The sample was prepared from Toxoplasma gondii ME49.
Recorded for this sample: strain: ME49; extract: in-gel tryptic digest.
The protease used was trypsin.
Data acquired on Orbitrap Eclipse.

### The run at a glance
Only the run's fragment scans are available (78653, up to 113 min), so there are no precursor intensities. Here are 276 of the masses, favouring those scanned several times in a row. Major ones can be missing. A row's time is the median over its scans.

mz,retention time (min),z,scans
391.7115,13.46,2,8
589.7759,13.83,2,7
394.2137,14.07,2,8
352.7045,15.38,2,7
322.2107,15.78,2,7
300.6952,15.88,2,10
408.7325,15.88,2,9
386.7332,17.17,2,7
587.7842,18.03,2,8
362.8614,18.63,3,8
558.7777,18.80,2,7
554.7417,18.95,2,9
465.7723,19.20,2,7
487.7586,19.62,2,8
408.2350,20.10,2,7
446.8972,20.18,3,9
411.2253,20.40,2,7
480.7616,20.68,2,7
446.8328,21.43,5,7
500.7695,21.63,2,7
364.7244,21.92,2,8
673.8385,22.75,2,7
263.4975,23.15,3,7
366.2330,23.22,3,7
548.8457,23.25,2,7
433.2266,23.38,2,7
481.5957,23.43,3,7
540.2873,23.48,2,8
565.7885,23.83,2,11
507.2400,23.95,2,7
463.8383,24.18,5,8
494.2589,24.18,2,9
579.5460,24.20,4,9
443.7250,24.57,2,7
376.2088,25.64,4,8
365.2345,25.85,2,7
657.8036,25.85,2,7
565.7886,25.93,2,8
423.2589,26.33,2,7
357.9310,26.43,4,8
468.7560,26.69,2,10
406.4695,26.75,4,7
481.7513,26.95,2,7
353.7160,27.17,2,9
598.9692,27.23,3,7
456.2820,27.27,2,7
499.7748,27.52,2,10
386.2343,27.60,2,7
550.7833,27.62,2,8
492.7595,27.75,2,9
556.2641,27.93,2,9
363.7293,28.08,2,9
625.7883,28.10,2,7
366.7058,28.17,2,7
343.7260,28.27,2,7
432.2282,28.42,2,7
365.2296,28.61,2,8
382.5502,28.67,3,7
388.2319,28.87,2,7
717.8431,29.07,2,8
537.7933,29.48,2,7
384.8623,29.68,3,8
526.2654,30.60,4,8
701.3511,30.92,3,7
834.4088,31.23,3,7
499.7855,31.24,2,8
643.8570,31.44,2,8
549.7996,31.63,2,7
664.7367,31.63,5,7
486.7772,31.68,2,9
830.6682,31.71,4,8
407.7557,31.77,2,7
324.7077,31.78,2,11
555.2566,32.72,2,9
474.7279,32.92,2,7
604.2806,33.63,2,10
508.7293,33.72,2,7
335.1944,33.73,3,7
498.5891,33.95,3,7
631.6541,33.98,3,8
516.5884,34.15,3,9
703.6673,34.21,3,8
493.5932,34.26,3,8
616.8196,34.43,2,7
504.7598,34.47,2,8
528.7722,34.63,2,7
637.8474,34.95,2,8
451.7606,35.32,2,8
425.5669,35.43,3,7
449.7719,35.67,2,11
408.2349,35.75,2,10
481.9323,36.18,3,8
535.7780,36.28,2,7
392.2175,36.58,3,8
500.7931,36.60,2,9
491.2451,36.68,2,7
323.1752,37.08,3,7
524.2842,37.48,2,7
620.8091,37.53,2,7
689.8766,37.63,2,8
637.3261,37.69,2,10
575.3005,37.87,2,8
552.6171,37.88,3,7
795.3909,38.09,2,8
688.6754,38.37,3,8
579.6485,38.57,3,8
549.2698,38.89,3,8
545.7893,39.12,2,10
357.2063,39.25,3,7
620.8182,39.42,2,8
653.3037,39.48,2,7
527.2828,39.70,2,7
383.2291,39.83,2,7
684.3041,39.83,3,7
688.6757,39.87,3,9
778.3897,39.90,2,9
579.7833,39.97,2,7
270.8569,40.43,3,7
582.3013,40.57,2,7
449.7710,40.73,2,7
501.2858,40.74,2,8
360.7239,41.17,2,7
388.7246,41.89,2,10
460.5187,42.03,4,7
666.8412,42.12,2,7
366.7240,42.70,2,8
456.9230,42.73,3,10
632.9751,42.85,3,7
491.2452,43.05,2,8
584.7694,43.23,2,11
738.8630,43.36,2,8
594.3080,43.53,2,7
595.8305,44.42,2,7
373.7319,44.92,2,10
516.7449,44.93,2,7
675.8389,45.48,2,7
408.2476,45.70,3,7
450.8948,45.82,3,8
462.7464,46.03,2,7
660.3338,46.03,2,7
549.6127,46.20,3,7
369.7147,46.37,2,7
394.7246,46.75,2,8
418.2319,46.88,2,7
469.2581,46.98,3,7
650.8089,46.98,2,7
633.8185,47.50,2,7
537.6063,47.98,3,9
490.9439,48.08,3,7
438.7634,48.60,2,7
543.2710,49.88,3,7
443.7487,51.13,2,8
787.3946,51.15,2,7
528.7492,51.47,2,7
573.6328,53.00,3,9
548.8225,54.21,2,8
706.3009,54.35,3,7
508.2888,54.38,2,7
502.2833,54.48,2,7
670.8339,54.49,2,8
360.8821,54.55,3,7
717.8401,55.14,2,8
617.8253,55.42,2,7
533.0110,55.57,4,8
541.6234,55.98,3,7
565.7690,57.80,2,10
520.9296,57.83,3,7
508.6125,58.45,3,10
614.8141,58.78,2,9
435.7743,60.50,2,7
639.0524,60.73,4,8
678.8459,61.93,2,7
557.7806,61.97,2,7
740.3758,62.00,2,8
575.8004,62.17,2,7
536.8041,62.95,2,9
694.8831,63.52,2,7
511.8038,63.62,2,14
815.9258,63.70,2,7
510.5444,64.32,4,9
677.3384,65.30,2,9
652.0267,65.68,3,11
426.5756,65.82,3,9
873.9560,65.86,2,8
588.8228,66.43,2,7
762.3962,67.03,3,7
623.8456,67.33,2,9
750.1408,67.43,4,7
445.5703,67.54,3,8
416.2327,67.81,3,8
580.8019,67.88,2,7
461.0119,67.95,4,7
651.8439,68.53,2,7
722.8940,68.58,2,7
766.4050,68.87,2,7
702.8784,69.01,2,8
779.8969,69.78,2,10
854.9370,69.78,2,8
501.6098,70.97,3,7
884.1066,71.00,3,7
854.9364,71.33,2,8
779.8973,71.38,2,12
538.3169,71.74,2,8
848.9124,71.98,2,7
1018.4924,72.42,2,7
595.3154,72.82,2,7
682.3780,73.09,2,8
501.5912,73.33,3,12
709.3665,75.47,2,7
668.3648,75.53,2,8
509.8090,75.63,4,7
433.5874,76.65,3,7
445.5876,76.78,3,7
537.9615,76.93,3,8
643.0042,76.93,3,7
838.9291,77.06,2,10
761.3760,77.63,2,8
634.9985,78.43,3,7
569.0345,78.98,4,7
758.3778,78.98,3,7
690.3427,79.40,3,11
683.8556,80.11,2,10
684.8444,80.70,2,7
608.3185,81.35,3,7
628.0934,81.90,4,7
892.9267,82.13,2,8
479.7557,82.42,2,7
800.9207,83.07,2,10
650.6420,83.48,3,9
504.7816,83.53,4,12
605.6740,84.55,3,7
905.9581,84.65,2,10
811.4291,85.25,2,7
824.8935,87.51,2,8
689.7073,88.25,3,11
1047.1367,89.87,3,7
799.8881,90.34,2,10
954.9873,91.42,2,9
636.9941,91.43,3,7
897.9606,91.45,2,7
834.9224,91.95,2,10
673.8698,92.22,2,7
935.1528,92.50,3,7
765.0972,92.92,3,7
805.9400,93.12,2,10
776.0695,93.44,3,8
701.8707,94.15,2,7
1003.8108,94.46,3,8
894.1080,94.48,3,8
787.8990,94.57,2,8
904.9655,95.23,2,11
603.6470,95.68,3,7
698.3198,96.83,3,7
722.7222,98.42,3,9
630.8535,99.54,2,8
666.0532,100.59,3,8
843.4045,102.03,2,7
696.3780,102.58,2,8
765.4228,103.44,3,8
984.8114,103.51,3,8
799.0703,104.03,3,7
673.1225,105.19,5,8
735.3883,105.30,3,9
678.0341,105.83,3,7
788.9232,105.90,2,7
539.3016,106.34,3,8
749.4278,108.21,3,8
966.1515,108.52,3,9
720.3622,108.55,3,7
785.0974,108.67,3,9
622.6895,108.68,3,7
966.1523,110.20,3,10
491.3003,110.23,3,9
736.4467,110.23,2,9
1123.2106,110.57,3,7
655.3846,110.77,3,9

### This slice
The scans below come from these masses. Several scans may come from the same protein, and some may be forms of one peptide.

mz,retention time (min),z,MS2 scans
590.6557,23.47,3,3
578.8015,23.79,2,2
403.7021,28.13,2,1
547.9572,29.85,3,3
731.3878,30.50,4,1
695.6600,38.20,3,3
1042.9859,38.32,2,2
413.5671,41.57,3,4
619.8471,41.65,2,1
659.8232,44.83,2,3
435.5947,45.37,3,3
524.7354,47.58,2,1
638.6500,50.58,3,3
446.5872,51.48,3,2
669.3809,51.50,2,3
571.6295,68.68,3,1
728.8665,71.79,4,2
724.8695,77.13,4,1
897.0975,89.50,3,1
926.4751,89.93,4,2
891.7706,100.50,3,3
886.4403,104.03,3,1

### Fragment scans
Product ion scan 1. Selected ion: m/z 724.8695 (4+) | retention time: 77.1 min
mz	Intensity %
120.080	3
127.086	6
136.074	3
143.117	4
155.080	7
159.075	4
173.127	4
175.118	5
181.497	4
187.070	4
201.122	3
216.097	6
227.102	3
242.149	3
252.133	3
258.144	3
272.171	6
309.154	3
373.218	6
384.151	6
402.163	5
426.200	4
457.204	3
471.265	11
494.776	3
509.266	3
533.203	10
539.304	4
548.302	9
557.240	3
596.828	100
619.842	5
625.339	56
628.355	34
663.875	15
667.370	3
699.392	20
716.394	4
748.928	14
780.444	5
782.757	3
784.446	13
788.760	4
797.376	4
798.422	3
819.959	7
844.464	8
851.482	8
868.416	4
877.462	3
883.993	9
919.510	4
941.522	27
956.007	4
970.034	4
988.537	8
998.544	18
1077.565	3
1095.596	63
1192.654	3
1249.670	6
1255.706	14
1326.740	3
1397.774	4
Proposed peptide: DASQMPEAQTAGAAAVAAPGLHALQGVAHR
Confidence in the match: confident, 99%
Ion assignments: 175.118 y1, 539.304 y5, 667.370 y6, 780.444 y7, 851.482 y8, 988.537 y9, 494.776 y9++, 1255.706 y12, 628.355 y12++, 1326.740 y13, 663.875 y13++, 1397.774 y14, 699.392 y14++, 748.928 y15++, 784.446 y16++, 819.959 y17++, 883.993 y19++, 919.510 y20++, 970.034 y21++, 788.760 y25+++, 187.070 b2, 402.163 b4, 533.203 b5, 619.842 y12-NH3++, 384.151 b4-H2O, 159.075 a2, 242.149 internal AAV, 426.200 internal PEAQ

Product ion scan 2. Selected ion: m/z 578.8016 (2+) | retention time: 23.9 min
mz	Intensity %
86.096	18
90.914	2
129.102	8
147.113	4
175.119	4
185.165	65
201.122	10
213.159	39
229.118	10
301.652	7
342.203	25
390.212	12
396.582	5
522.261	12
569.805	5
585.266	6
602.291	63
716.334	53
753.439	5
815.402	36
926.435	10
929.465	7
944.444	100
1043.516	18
Proposed peptide: IVEVNPDTNR
Confidence in the match: confident, 99%
Ion assignments: 175.119 y1, 390.212 y3, 602.291 y5, 301.652 y5++, 716.334 y6, 815.402 y7, 944.444 y8, 1043.516 y9, 522.261 y9++, 213.159 b2, 342.203 b3, 585.266 y5-NH3, 926.435 y8-H2O, 185.165 a2, 201.122 internal VE-CO, 229.118 internal VE, 86.096 imm. L/I

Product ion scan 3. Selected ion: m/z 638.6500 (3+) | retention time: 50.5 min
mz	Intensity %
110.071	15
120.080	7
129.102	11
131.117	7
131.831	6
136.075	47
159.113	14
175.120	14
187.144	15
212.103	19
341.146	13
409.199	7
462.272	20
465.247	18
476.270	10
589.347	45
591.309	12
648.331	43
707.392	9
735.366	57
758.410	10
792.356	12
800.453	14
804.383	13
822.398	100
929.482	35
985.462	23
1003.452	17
Proposed peptide: GPLHALPNEYSSGESLSR
Confidence in the match: confident, 99%
Ion assignments: 175.120 y1, 462.272 y4, 591.309 y5, 648.331 y6, 735.366 y7, 822.398 y8, 985.462 y9, 476.270 b5, 589.347 b6, 800.453 b8, 929.482 b9, 465.247 b9++, 804.383 y8-H2O, 212.103 internal PN, 341.146 internal PNE, 110.071 imm. H, 136.075 imm. Y

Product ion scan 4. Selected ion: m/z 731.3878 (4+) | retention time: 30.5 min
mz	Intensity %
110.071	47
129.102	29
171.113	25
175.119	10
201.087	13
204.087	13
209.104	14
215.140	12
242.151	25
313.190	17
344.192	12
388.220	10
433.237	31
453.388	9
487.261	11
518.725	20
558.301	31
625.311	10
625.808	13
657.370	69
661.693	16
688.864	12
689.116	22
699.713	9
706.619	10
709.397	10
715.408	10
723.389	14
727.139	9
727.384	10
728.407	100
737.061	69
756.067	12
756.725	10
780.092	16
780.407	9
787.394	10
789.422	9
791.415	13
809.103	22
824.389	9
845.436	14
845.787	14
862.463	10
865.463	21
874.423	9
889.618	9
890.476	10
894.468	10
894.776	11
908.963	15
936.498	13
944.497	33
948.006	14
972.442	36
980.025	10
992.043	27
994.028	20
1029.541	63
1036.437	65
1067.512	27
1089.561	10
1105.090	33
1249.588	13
Proposed peptide: VAAEQSKPEGPQGARPGGVAVAHAVASQPR
Confidence in the match: fairly confident, 90%
Ion assignments: 175.119 y1, 487.261 y4, 558.301 y5, 657.370 y6, 728.407 y7, 865.463 y8, 433.237 y8++, 936.498 y9, 992.043 y21++, 661.693 y21+++, 1105.090 y23++, 737.061 y23+++, 894.468 y27+++, 688.864 y28++++, 706.619 y29++++, 171.113 b2, 242.151 b3, 908.963 b19++, 944.497 b20++, 994.028 b21++, 1029.541 b22++, 756.067 b24+++, 727.139 prec-NH3++++, 201.087 internal AE, 209.104 internal AH, 313.190 internal SKP, 344.192 internal QSK, 110.071 imm. H, 689.116 y28++++ isotope, 727.384 prec-NH3++++ isotope

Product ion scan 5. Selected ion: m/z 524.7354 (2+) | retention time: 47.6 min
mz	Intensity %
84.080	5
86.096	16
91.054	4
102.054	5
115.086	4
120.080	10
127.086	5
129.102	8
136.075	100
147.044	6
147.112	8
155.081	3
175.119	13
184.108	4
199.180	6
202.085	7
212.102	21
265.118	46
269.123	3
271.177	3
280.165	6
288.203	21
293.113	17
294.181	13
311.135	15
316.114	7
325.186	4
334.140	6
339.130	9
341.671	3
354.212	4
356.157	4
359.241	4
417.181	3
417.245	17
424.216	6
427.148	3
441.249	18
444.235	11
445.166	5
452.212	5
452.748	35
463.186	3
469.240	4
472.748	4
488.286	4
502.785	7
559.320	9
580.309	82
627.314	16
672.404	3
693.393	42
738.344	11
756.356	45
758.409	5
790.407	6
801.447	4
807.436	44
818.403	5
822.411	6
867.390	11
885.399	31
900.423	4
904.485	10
Proposed peptide: YEEGEFFK
Confidence in the match: confident, 99%
Ion assignments: 147.112 y1, 294.181 y2, 441.249 y3, 627.314 y5, 756.356 y6, 885.399 y7, 293.113 b2, 129.102 y1-H2O, 738.344 y6-H2O, 867.390 y7-H2O, 265.118 a2, 316.114 internal EEG, 334.140 internal GEF, 463.186 internal EGEF, 84.080 imm. K-NH3, 102.054 imm. E, 120.080 imm. F, 136.075 imm. Y

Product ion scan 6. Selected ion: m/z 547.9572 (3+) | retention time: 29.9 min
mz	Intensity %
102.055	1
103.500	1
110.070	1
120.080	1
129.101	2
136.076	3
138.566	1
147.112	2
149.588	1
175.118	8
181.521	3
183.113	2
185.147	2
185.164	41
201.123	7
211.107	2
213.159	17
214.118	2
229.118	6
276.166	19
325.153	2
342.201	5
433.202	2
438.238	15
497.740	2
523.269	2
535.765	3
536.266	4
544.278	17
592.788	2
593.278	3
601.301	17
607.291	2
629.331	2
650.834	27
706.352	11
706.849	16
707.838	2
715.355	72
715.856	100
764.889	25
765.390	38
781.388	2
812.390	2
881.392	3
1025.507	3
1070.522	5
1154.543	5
Relative to scan 2, this peptide measures about 485.26 Da heavier. The peaks in common include scan 2's b2, b3 and y1. Shifted by that mass, divided by the ion's charge: scan 2's y5++ to 544.278 (y9++ here), y9++ to 764.889 (y13++ here).
Proposed peptide: IVEVNPDTNRVETR
Confidence in the match: confident, 99%
Ion assignments: 175.118 y1, 276.166 y2, 438.238 y7++, 544.278 y9++, 601.301 y10++, 650.834 y11++, 715.355 y12++, 764.889 y13++, 213.159 b2, 342.201 b3, 1070.522 y9-NH3, 535.765 y9-NH3++, 592.788 y10-NH3++, 706.352 y12-H2O++, 706.849 y12-NH3++, 185.164 a2, 201.123 internal VE-CO, 211.107 internal VE-H2O, 214.118 internal VN, 229.118 internal VE, 102.055 imm. E, 536.266 y9-NH3++ isotope, 715.856 y12++ isotope, 765.390 y13++ isotope

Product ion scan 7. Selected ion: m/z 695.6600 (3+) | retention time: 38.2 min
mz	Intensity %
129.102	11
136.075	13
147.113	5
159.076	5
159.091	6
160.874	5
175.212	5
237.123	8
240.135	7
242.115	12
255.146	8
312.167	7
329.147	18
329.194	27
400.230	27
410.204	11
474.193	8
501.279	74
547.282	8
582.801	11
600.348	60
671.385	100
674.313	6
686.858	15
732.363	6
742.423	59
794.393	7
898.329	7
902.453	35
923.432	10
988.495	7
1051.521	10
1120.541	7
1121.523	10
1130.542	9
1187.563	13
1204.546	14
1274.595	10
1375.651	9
Proposed peptide: ASTSVTYTSGGGNC[+57.0215]AAVTAGPR
Confidence in the match: confident, 99%
Ion assignments: 329.194 y3, 400.230 y4, 501.279 y5, 600.348 y6, 671.385 y7, 742.423 y8, 902.453 y9, 1130.542 y12, 1187.563 y13, 1274.595 y14, 1375.651 y15, 159.076 b2, 255.146 y2-NH3, 312.167 y3-NH3, 242.115 b3-H2O, 329.147 b4-H2O, 136.075 imm. Y

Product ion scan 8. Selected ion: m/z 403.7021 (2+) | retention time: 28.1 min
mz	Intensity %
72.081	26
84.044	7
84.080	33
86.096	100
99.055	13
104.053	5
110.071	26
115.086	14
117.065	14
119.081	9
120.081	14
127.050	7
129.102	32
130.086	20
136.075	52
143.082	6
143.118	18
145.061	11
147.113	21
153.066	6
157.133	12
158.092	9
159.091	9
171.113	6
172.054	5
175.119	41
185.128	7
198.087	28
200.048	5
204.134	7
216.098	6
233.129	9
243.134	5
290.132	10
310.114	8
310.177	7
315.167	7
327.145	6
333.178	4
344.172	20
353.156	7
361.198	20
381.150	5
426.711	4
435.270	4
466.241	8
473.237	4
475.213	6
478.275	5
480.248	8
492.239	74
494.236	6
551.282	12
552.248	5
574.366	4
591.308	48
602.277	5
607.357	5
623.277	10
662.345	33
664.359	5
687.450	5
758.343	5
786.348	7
Proposed peptide: GSAVMWR
Confidence in the match: confident, 99%
Ion assignments: 175.119 y1, 361.198 y2, 492.239 y3, 591.308 y4, 662.345 y5, 145.061 b2, 216.098 b3, 315.167 b4, 158.092 y1-NH3, 344.172 y2-NH3, 475.213 y3-NH3, 127.050 b2-H2O, 198.087 b3-H2O, 117.065 a2, 72.081 imm. V, 104.053 imm. M, 159.091 imm. W

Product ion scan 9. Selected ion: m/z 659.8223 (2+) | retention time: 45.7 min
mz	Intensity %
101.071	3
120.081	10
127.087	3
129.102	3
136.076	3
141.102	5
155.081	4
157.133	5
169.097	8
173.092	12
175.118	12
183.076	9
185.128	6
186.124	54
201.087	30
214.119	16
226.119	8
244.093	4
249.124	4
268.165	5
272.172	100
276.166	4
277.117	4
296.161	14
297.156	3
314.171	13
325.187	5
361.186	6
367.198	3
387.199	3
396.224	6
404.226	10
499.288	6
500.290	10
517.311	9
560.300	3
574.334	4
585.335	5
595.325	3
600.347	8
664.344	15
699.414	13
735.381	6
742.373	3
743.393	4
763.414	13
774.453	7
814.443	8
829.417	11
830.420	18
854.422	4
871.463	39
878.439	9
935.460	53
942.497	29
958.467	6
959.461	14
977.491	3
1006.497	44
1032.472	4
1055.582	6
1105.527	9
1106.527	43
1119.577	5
Proposed peptide: NVFESNQIDPR
Confidence in the match: confident, 99%
Ion assignments: 175.118 y1, 272.172 y2, 387.199 y3, 500.290 y4, 742.373 y6, 829.417 y7, 958.467 y8, 1105.527 y9, 214.119 b2, 361.186 b3, 186.124 a2, 101.071 imm. Q, 120.081 imm. F
Further peaks fit a co-eluting peptide: EALAGDVM[+15.9949]IQTR, charge 2, m/z 660.33; its peaks: 201.087 b2, 276.166 y2, 314.171 b3, 404.226 y3, 517.311 y4, 664.344 y5, 763.414 y6, 878.439 y7, 935.460 y8, 1006.497 y9, 1119.577 y10

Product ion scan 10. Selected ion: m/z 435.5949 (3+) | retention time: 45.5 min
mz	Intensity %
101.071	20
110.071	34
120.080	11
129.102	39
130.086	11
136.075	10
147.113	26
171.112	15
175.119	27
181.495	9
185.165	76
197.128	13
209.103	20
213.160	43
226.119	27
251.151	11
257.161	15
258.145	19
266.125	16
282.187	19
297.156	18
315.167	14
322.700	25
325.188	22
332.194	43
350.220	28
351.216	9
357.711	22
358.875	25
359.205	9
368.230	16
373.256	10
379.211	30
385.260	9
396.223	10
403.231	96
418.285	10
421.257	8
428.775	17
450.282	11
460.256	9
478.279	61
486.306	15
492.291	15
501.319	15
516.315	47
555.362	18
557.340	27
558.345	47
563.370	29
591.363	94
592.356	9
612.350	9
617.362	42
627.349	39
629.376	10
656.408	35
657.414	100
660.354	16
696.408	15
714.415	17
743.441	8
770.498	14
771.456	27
Proposed peptide: VLHAGLPTLAGQK
Confidence in the match: confident, 99%
Ion assignments: 147.113 y1, 332.194 y3, 403.231 y4, 516.315 y5, 617.362 y6, 714.415 y7, 357.711 y7++, 213.160 b2, 350.220 b3, 421.257 b4, 478.279 b5, 591.363 b6, 129.102 y1-H2O, 130.086 y1-NH3, 257.161 y2-H2O, 258.145 y2-NH3, 315.167 y3-NH3, 696.408 y7-H2O, 771.456 b8-H2O, 185.165 a2, 450.282 a5, 563.370 a6, 171.112 internal GL, 209.103 internal HA, 251.151 internal LH, 266.125 internal HAG, 379.211 internal LHAG, 101.071 imm. Q, 110.071 imm. H
Further peaks fit a co-eluting peptide: VLVATPLR, charge 2, m/z 434.78; its peaks: 175.119 y1, 385.260 y3, 486.306 y4, 557.340 y5, 656.408 y6

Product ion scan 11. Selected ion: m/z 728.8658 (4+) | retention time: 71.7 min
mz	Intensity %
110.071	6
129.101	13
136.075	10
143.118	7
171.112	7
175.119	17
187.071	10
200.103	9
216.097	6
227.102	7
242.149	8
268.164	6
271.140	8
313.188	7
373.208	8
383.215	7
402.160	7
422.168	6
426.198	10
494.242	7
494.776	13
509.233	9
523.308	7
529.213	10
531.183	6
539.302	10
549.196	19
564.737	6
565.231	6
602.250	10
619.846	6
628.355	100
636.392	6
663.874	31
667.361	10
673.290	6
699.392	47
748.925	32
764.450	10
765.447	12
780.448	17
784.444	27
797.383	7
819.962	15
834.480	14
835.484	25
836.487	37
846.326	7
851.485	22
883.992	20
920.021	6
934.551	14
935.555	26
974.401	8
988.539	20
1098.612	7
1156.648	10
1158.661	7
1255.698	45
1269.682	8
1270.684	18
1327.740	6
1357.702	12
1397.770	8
Against scan 1, the neutral mass is about 15.99 Da heavier. Recurring here: scan 1's y12++, y13++, y14, y14++, y15++, y16++, y17++ and y19++. Moved by the same mass: that scan's b5 to 549.196.
Proposed peptide: DASQM[+15.9949]PEAQTAGAAAVAAPGLHALQGVAHR
Confidence in the match: confident, 99%
Ion assignments: 175.119 y1, 383.215 y3, 539.302 y5, 667.361 y6, 780.448 y7, 851.485 y8, 988.539 y9, 494.776 y9++, 1158.661 y11, 1255.698 y12, 628.355 y12++, 663.874 y13++, 1397.770 y14, 699.392 y14++, 748.925 y15++, 784.444 y16++, 819.962 y17++, 883.992 y19++, 187.071 b2, 402.160 b4, 549.196 b5, 846.326 b8, 974.401 b9, 619.846 y12-NH3++, 531.183 b5-H2O, 143.118 internal AV-CO, 171.112 internal AV, 200.103 internal AQ, 216.097 internal SQ, 227.102 internal PE, 242.149 internal LQ, 268.164 internal PGL, 271.140 internal AGAA, 313.188 internal ALQ, 426.198 internal PEAQ, 110.071 imm. H

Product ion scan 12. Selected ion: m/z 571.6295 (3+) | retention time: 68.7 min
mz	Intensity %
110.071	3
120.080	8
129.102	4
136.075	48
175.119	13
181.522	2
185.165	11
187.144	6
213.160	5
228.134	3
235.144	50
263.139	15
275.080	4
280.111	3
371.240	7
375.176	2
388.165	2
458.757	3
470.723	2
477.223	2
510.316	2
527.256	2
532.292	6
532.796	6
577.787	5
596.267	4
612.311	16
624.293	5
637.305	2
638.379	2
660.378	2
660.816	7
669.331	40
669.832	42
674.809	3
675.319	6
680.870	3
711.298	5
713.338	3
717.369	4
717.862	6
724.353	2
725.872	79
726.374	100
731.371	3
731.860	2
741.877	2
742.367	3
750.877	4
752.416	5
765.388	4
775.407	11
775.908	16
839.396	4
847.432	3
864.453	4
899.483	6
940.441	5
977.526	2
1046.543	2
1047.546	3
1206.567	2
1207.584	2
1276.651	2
Proposed peptide: YVINC[+57.0215]FFNQRPVR
Confidence in the match: confident, 99%
Ion assignments: 175.119 y1, 371.240 y3, 458.757 y7++, 532.292 y8++, 612.311 y9++, 669.331 y10++, 725.872 y11++, 775.407 y12++, 263.139 b2, 510.316 y4-NH3, 638.379 y5-NH3, 752.416 y6-NH3, 899.483 y7-NH3, 1046.543 y8-NH3, 660.816 y10-NH3++, 235.144 a2, 185.165 internal VI-CO, 213.160 internal VI, 228.134 internal IN, 275.080 internal NC[+57.0215], 388.165 internal INC[+57.0215], 120.080 imm. F, 136.075 imm. Y, 532.796 y8++ isotope, 669.832 y10++ isotope, 726.374 y11++ isotope, 775.908 y12++ isotope

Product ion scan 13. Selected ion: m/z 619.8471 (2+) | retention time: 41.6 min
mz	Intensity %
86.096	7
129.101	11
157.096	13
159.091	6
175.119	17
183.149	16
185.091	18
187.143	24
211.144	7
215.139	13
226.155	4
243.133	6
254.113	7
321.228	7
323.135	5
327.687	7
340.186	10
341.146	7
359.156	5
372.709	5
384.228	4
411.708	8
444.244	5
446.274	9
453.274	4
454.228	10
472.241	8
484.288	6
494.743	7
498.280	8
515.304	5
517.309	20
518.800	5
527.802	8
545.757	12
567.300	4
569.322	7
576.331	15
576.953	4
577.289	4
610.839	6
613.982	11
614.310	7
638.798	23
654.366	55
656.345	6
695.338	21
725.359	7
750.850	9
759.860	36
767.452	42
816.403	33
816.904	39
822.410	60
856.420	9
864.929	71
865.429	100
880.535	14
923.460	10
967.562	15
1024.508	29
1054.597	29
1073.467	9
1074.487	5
Proposed peptide: SPSSLIHAASLR
Confidence in the match: confident, 99%
Ion assignments: 175.119 y1, 446.274 y4, 517.309 y5, 654.366 y6, 327.687 y6++, 767.452 y7, 384.228 y7++, 880.535 y8, 967.562 y9, 484.288 y9++, 1054.597 y10, 527.802 y10++, 576.331 y11++, 185.091 b2, 359.156 b4, 472.241 b5, 518.800 y10-H2O++, 254.113 b3-H2O, 341.146 b4-H2O, 454.228 b5-H2O, 157.096 a2, 444.244 a5, 610.839 prec-H2O++, 86.096 imm. L/I

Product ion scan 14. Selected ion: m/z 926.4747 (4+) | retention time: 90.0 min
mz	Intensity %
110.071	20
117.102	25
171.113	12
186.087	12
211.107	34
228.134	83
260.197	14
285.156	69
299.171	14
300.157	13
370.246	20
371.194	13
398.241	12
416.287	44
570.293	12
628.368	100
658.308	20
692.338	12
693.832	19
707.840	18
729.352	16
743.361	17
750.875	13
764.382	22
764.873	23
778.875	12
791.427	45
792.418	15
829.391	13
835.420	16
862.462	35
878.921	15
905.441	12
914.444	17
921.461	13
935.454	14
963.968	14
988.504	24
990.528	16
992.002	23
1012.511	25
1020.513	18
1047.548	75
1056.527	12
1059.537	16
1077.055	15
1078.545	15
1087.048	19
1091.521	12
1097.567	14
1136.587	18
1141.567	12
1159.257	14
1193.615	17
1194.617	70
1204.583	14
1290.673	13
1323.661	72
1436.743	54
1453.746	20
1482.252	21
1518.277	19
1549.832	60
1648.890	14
Proposed peptide: VQGLEAAAGPETGHIVGGGESHVLLEFGQAYPDGVLK
Confidence in the match: confident, 99%
Ion assignments: 260.197 y2, 416.287 y4, 628.368 y6, 791.427 y7, 862.462 y8, 990.528 y9, 1047.548 y10, 1194.617 y11, 1323.661 y12, 1436.743 y13, 1549.832 y14, 1648.890 y15, 1087.048 y21++, 1136.587 y22++, 1453.746 y28++, 1482.252 y29++, 988.504 y29+++, 1059.537 y32+++, 1159.257 y35+++, 228.134 b2, 285.156 b3, 398.241 b4, 1078.545 y21-NH3++, 211.107 b2-NH3, 370.246 a4, 171.113 internal GL, 186.087 internal QG, 299.171 internal QGL, 300.157 internal GLE, 371.194 internal GLEA, 110.071 imm. H

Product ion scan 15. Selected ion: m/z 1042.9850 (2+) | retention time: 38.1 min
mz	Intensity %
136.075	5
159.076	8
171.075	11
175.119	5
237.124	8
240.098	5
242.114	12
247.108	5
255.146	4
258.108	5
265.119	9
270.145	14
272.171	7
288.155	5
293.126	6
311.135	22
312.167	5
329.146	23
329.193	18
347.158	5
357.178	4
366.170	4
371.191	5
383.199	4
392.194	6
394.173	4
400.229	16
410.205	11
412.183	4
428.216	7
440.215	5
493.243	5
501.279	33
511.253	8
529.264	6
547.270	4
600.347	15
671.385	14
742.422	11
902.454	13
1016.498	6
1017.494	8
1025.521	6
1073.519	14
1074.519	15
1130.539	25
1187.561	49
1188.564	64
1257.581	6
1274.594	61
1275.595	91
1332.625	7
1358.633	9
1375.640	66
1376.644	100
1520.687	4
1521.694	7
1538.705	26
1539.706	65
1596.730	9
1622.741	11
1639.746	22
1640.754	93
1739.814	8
The same neutral mass as scan 7, at another charge and at about the same time. The peaks in common include scan 7's y6, y7, y8, y9, y12, y13, y14 and y15.
Proposed peptide: ASTSVTYTSGGGNC[+57.0215]AAVTAGPR
Confidence in the match: confident, 99%
Ion assignments: 175.119 y1, 272.171 y2, 329.193 y3, 400.229 y4, 501.279 y5, 600.347 y6, 671.385 y7, 742.422 y8, 902.454 y9, 1016.498 y10, 1073.519 y11, 1130.539 y12, 1187.561 y13, 1274.594 y14, 1375.640 y15, 1538.705 y16, 1639.746 y17, 159.076 b2, 347.158 b4, 547.270 b6, 255.146 y2-NH3, 312.167 y3-NH3, 1520.687 y16-H2O, 242.114 b3-H2O, 329.146 b4-H2O, 428.216 b5-H2O, 529.264 b6-H2O, 237.124 internal TY-CO, 247.108 internal TY-H2O, 265.119 internal TY, 270.145 internal TSV-H2O, 288.155 internal TSV, 136.075 imm. Y, 1017.494 y10 isotope, 1074.519 y11 isotope, 1188.564 y13 isotope, 1275.595 y14 isotope, 1376.644 y15 isotope, 1521.694 y16-H2O isotope

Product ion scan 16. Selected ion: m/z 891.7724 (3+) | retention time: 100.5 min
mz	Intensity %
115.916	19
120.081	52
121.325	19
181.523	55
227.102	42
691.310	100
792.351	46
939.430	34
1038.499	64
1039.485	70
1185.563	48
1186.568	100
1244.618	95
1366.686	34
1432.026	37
Proposed peptide: LM[+15.9949]IHESPDVFIMPELLTPATC[+57.0215]DK
Confidence in the match: fairly confident, 90%
Ion assignments: 691.310 y6, 792.351 y7, 1244.618 y11, 939.430 b8, 1038.499 b9, 1185.563 b10, 227.102 internal PE, 120.081 imm. F

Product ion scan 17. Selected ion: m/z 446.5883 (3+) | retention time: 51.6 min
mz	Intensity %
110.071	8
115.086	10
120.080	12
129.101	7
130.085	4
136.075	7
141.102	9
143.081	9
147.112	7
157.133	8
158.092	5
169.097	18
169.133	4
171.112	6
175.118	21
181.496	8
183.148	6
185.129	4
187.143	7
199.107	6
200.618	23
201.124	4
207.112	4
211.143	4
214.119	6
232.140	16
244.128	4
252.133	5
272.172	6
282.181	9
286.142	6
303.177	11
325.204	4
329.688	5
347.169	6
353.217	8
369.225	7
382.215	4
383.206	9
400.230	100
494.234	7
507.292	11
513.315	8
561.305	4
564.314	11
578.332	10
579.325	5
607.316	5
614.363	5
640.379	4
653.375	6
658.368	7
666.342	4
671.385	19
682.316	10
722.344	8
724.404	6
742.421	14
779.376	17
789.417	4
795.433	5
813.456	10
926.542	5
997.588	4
Proposed peptide: AATPALAAGTLPAGR
Confidence in the match: confident, 99%
Ion assignments: 175.118 y1, 232.140 y2, 303.177 y3, 400.230 y4, 200.618 y4++, 513.315 y5, 614.363 y6, 671.385 y7, 742.421 y8, 813.456 y9, 926.542 y10, 997.588 y11, 143.081 b2, 244.128 b3, 724.404 b9, 158.092 y1-NH3, 383.206 y4-NH3, 653.375 y7-H2O, 507.292 b6-H2O, 578.332 b7-H2O, 115.086 a2, 141.102 internal PA-CO, 157.133 internal AL-CO, 169.097 internal PA, 171.112 internal TP-CO, 183.148 internal LP-CO, 185.129 internal AL, 199.107 internal TP, 211.143 internal LP, 282.181 internal PAL, 353.217 internal PALA

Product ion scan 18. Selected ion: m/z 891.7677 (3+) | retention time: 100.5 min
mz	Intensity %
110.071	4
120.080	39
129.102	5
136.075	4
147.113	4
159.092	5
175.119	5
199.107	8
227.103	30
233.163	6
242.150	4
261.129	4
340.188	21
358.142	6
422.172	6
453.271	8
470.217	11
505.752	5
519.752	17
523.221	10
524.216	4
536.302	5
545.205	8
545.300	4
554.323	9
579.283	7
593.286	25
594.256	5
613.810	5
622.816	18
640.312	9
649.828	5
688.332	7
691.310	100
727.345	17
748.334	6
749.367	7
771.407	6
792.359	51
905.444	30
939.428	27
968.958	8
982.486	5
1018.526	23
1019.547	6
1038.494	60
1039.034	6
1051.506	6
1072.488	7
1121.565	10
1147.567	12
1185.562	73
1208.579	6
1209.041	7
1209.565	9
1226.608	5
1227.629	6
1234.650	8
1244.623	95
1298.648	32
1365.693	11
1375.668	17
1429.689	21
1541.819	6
Same precursor as scan 16 and at about the same time. Shared peaks include that scan's b8, b9, b10, y6, y7 and y11.
Proposed peptide: LM[+15.9949]IHESPDVFIMPELLTPATC[+57.0215]DK
Confidence in the match: confident, 99%
Ion assignments: 147.113 y1, 422.172 y3, 523.221 y4, 594.256 y5, 691.310 y6, 792.359 y7, 905.444 y8, 1018.526 y9, 1147.567 y10, 1244.623 y11, 622.816 y11++, 1375.668 y12, 688.332 y12++, 261.129 b2, 640.312 b5, 727.345 b6, 939.428 b8, 470.217 b8++, 1038.494 b9, 519.752 b9++, 1185.562 b10, 593.286 b10++, 1298.648 b11, 649.828 b11++, 1429.689 b12, 129.102 y1-H2O, 1226.608 y11-H2O, 613.810 y11-H2O++, 1121.565 b10-CH4SO, 1234.650 b11-CH4SO, 1365.693 b12-CH4SO, 199.107 internal TP, 227.103 internal PE, 340.188 internal PEL, 358.142 internal MPE, 453.271 internal PELL, 545.205 internal PATC[+57.0215]D, 554.323 internal PELLT, 110.071 imm. H, 120.080 imm. F

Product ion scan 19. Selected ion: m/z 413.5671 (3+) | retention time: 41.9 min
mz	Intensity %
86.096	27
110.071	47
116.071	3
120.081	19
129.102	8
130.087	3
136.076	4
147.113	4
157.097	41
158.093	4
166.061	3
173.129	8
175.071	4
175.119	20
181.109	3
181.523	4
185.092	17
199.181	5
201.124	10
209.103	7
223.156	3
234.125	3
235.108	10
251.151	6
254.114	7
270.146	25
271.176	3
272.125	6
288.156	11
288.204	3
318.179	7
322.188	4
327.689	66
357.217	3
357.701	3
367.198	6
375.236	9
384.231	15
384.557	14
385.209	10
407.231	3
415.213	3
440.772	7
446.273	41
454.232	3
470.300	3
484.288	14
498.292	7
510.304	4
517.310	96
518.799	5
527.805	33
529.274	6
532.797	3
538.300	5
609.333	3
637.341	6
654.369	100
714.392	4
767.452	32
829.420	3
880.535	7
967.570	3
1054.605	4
The same neutral mass as scan 13, at another charge and at about the same time. Recurring here: scan 13's y6++, y7, y7++, y8, y9, y9++, y10 and y10++.
Proposed peptide: SPSSLIHAASLR
Confidence in the match: confident, 99%
Ion assignments: 175.119 y1, 288.204 y2, 375.236 y3, 446.273 y4, 517.310 y5, 654.369 y6, 327.689 y6++, 767.452 y7, 384.231 y7++, 880.535 y8, 440.772 y8++, 967.570 y9, 484.288 y9++, 1054.605 y10, 527.805 y10++, 384.557 y11+++, 185.092 b2, 272.125 b3, 532.797 b11++, 158.093 y1-NH3, 271.176 y2-NH3, 637.341 y6-NH3, 518.799 y10-H2O++, 254.114 b3-H2O, 454.232 b5-H2O, 157.097 a2, 173.129 internal SL-CO, 175.071 internal SS, 181.109 internal HA-CO, 201.124 internal SL, 209.103 internal HA, 223.156 internal IH-CO, 251.151 internal IH, 270.146 internal SSL-H2O, 288.156 internal SSL, 322.188 internal IHA, 385.209 internal PSSL, 498.292 internal PSSLI, 86.096 imm. L/I, 110.071 imm. H

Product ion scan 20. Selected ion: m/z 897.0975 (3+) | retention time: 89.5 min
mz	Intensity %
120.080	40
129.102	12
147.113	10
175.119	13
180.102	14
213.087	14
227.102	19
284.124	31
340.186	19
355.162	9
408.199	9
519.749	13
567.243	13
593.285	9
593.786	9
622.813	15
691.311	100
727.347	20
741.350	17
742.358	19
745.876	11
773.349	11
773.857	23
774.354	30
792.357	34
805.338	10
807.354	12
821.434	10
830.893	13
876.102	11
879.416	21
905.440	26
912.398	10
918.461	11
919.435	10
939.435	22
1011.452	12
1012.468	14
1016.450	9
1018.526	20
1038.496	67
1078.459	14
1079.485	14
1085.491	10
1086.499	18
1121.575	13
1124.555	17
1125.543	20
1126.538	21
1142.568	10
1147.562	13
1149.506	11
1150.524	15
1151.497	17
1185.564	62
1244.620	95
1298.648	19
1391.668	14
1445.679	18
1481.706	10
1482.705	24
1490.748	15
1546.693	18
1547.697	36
Relative to scan 16, this peptide measures about 15.98 Da heavier. Recurring here: scan 16's b8, b9, b10, y6, y7 and y11.
Proposed peptide: LM[+15.9949]IHESPDVFIM[+15.9949]PELLTPATC[+57.0215]DK
Confidence in the match: fairly confident, 90%
Ion assignments: 147.113 y1, 691.311 y6, 792.357 y7, 905.440 y8, 1018.526 y9, 1147.562 y10, 1244.620 y11, 622.813 y11++, 1391.668 y12, 727.347 b6, 939.435 b8, 1038.496 b9, 519.749 b9++, 1185.564 b10, 593.285 b10++, 1298.648 b11, 1445.679 b12, 129.102 y1-H2O, 774.354 y7-H2O, 213.087 internal PD, 227.102 internal PE, 340.186 internal PEL, 408.199 internal FIM[+15.9949], 120.080 imm. F, 593.786 b10++ isotope

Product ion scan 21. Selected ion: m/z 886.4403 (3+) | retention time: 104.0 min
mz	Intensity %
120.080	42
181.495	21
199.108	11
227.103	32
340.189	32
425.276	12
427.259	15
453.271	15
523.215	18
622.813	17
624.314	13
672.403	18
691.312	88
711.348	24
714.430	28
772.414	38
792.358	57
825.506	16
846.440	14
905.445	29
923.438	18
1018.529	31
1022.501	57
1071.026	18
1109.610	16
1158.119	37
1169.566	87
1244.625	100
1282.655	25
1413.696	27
Against scan 18, this peptide measures about 15.98 Da lighter. Shared peaks include scan 18's y4, y6, y7, y8, y9, y11 and y11++. Moved by the same mass: that scan's b6 to 711.348, b8 to 923.438, b9 to 1022.501, b10 to 1169.566, b11 to 1282.655.
Proposed peptide: LMIHESPDVFIMPELLTPATC[+57.0215]DK
Confidence in the match: confident, 99%
Ion assignments: 523.215 y4, 691.312 y6, 792.358 y7, 905.445 y8, 1018.529 y9, 1244.625 y11, 622.813 y11++, 624.314 b5, 711.348 b6, 923.438 b8, 1022.501 b9, 1169.566 b10, 1282.655 b11, 1413.696 b12, 199.108 internal TP, 227.103 internal PE, 340.189 internal PEL, 425.276 internal LLTP, 453.271 internal PELL, 120.080 imm. F

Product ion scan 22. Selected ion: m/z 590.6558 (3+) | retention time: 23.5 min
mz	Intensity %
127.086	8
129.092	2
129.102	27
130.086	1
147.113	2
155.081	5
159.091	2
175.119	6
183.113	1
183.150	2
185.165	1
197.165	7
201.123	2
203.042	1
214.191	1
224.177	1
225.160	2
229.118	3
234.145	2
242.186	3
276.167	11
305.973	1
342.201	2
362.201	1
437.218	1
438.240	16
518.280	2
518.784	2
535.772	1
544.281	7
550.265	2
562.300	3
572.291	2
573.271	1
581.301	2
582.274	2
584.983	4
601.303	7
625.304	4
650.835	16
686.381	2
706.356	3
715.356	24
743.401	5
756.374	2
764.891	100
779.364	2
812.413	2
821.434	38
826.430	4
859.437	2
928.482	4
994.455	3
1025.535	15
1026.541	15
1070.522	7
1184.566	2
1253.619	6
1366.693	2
Relative to scan 6, the neutral mass is about 128.10 Da heavier. Recurring here: that scan's y1, y2, y7++, y9++, y10++, y11++, y12++ and y13++.
Proposed peptide: KIVEVNPDTNRVETR
Confidence in the match: confident, 99%
Ion assignments: 175.119 y1, 276.167 y2, 438.240 y7++, 544.281 y9++, 601.303 y10++, 650.835 y11++, 715.356 y12++, 764.891 y13++, 821.434 y14++, 242.186 b2, 1070.522 y9-NH3, 535.772 y9-NH3++, 1184.566 y10-NH3, 706.356 y12-H2O++, 756.374 y13-NH3++, 224.177 b2-H2O, 225.160 b2-NH3, 214.191 a2, 584.983 prec-NH3+++, 201.123 internal VE-CO, 229.118 internal VE, 342.201 internal IVE

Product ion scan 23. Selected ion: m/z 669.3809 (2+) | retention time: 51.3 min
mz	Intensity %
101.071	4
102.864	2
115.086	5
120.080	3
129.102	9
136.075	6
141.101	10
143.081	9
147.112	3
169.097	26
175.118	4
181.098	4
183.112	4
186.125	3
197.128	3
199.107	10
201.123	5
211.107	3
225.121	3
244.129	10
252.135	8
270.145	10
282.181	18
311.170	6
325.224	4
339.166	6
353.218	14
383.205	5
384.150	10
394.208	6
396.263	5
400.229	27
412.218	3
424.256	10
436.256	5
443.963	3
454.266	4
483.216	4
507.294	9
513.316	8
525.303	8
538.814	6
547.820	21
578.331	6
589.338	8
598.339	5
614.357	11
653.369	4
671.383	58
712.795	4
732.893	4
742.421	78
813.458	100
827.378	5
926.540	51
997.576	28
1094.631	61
The same neutral mass as scan 17, in a different charge state and at about the same time. Shared peaks include scan 17's y4, y5, y6, y7, y8, y9, y10 and y11.
Proposed peptide: AATPALAAGTLPAGR
Confidence in the match: confident, 99%
Ion assignments: 175.118 y1, 400.229 y4, 513.316 y5, 614.357 y6, 671.383 y7, 742.421 y8, 813.458 y9, 926.540 y10, 997.576 y11, 1094.631 y12, 547.820 y12++, 598.339 y13++, 143.081 b2, 244.129 b3, 412.218 b5, 525.303 b6, 383.205 y4-NH3, 653.369 y7-H2O, 538.814 y12-H2O++, 589.338 y13-H2O++, 394.208 b5-H2O, 507.294 b6-H2O, 578.331 b7-H2O, 115.086 a2, 141.101 internal PA-CO, 169.097 internal PA, 181.098 internal TP-H2O, 199.107 internal TP, 252.135 internal ATP-H2O, 270.145 internal ATP, 282.181 internal PAL, 353.218 internal PALA, 424.256 internal PALAA

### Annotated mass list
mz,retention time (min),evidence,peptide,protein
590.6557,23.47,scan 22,KIVEVNPDTNRVETR,"Oxidoreductase, 2OG-Fe(II) oxygenase family protein (S8G8I7)"
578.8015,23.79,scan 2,IVEVNPDTNR,"Oxidoreductase, 2OG-Fe(II) oxygenase family protein (S8G8I7)"
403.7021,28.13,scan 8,GSAVMWR,"Oxidoreductase, 2OG-Fe(II) oxygenase family protein (S8G8I7)"
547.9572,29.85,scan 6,IVEVNPDTNRVETR,"Oxidoreductase, 2OG-Fe(II) oxygenase family protein (S8G8I7)"
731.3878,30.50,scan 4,VAAEQSKPEGPQGARPGGVAVAHAVASQPR,"Oxidoreductase, 2OG-Fe(II) oxygenase family protein (S8G8I7)"
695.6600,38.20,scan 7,ASTSVTYTSGGGNC[+57.0215]AAVTAGPR,"Oxidoreductase, 2OG-Fe(II) oxygenase family protein (S8G8I7)"
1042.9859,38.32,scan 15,ASTSVTYTSGGGNC[+57.0215]AAVTAGPR,"Oxidoreductase, 2OG-Fe(II) oxygenase family protein (S8G8I7)"
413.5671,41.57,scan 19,SPSSLIHAASLR,"Oxidoreductase, 2OG-Fe(II) oxygenase family protein (S8G8I7)"
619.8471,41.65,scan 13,SPSSLIHAASLR,"Oxidoreductase, 2OG-Fe(II) oxygenase family protein (S8G8I7)"
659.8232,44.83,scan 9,NVFESNQIDPR,"Oxidoreductase, 2OG-Fe(II) oxygenase family protein (S8G8I7)"
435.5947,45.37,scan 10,VLHAGLPTLAGQK,"Oxidoreductase, 2OG-Fe(II) oxygenase family protein (S8G8I7)"
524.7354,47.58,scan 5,YEEGEFFK,"Oxidoreductase, 2OG-Fe(II) oxygenase family protein (S8G8I7)"
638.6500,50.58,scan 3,GPLHALPNEYSSGESLSR,"Oxidoreductase, 2OG-Fe(II) oxygenase family protein (S8G8I7)"
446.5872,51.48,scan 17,AATPALAAGTLPAGR,"Oxidoreductase, 2OG-Fe(II) oxygenase family protein (S8G8I7)"
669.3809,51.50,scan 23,AATPALAAGTLPAGR,"Oxidoreductase, 2OG-Fe(II) oxygenase family protein (S8G8I7)"
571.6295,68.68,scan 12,YVINC[+57.0215]FFNQRPVR,"Oxidoreductase, 2OG-Fe(II) oxygenase family protein (S8G8I7)"
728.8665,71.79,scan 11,DASQM[+15.9949]PEAQTAGAAAVAAPGLHALQGVAHR,"Oxidoreductase, 2OG-Fe(II) oxygenase family protein (S8G8I7)"
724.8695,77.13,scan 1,DASQMPEAQTAGAAAVAAPGLHALQGVAHR,"Oxidoreductase, 2OG-Fe(II) oxygenase family protein (S8G8I7)"
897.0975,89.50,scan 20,LM[+15.9949]IHESPDVFIM[+15.9949]PELLTPATC[+57.0215]DK,"Oxidoreductase, 2OG-Fe(II) oxygenase family protein (S8G8I7)"
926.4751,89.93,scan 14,VQGLEAAAGPETGHIVGGGESHVLLEFGQAYPDGVLK,"Oxidoreductase, 2OG-Fe(II) oxygenase family protein (S8G8I7)"
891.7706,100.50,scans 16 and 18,LM[+15.9949]IHESPDVFIMPELLTPATC[+57.0215]DK,"Oxidoreductase, 2OG-Fe(II) oxygenase family protein (S8G8I7)"
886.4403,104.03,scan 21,LMIHESPDVFIMPELLTPATC[+57.0215]DK,"Oxidoreductase, 2OG-Fe(II) oxygenase family protein (S8G8I7)"

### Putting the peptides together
- Scans 1, 2, 3, 4, 5, 6, 7, 8, 9, 10, 11, 12, 13, 14, 15, 16, 17, 18, 19, 20, 21, 22 and 23: 16 peptides of Oxidoreductase, 2OG-Fe(II) oxygenase family protein (TGME49_290920, S8G8I7). These scans cover residues 319-375, 381-410, 418-454, 458-472, 477-499, 516-533, 574-581, 620-663 and 771-792 of its 967 residues.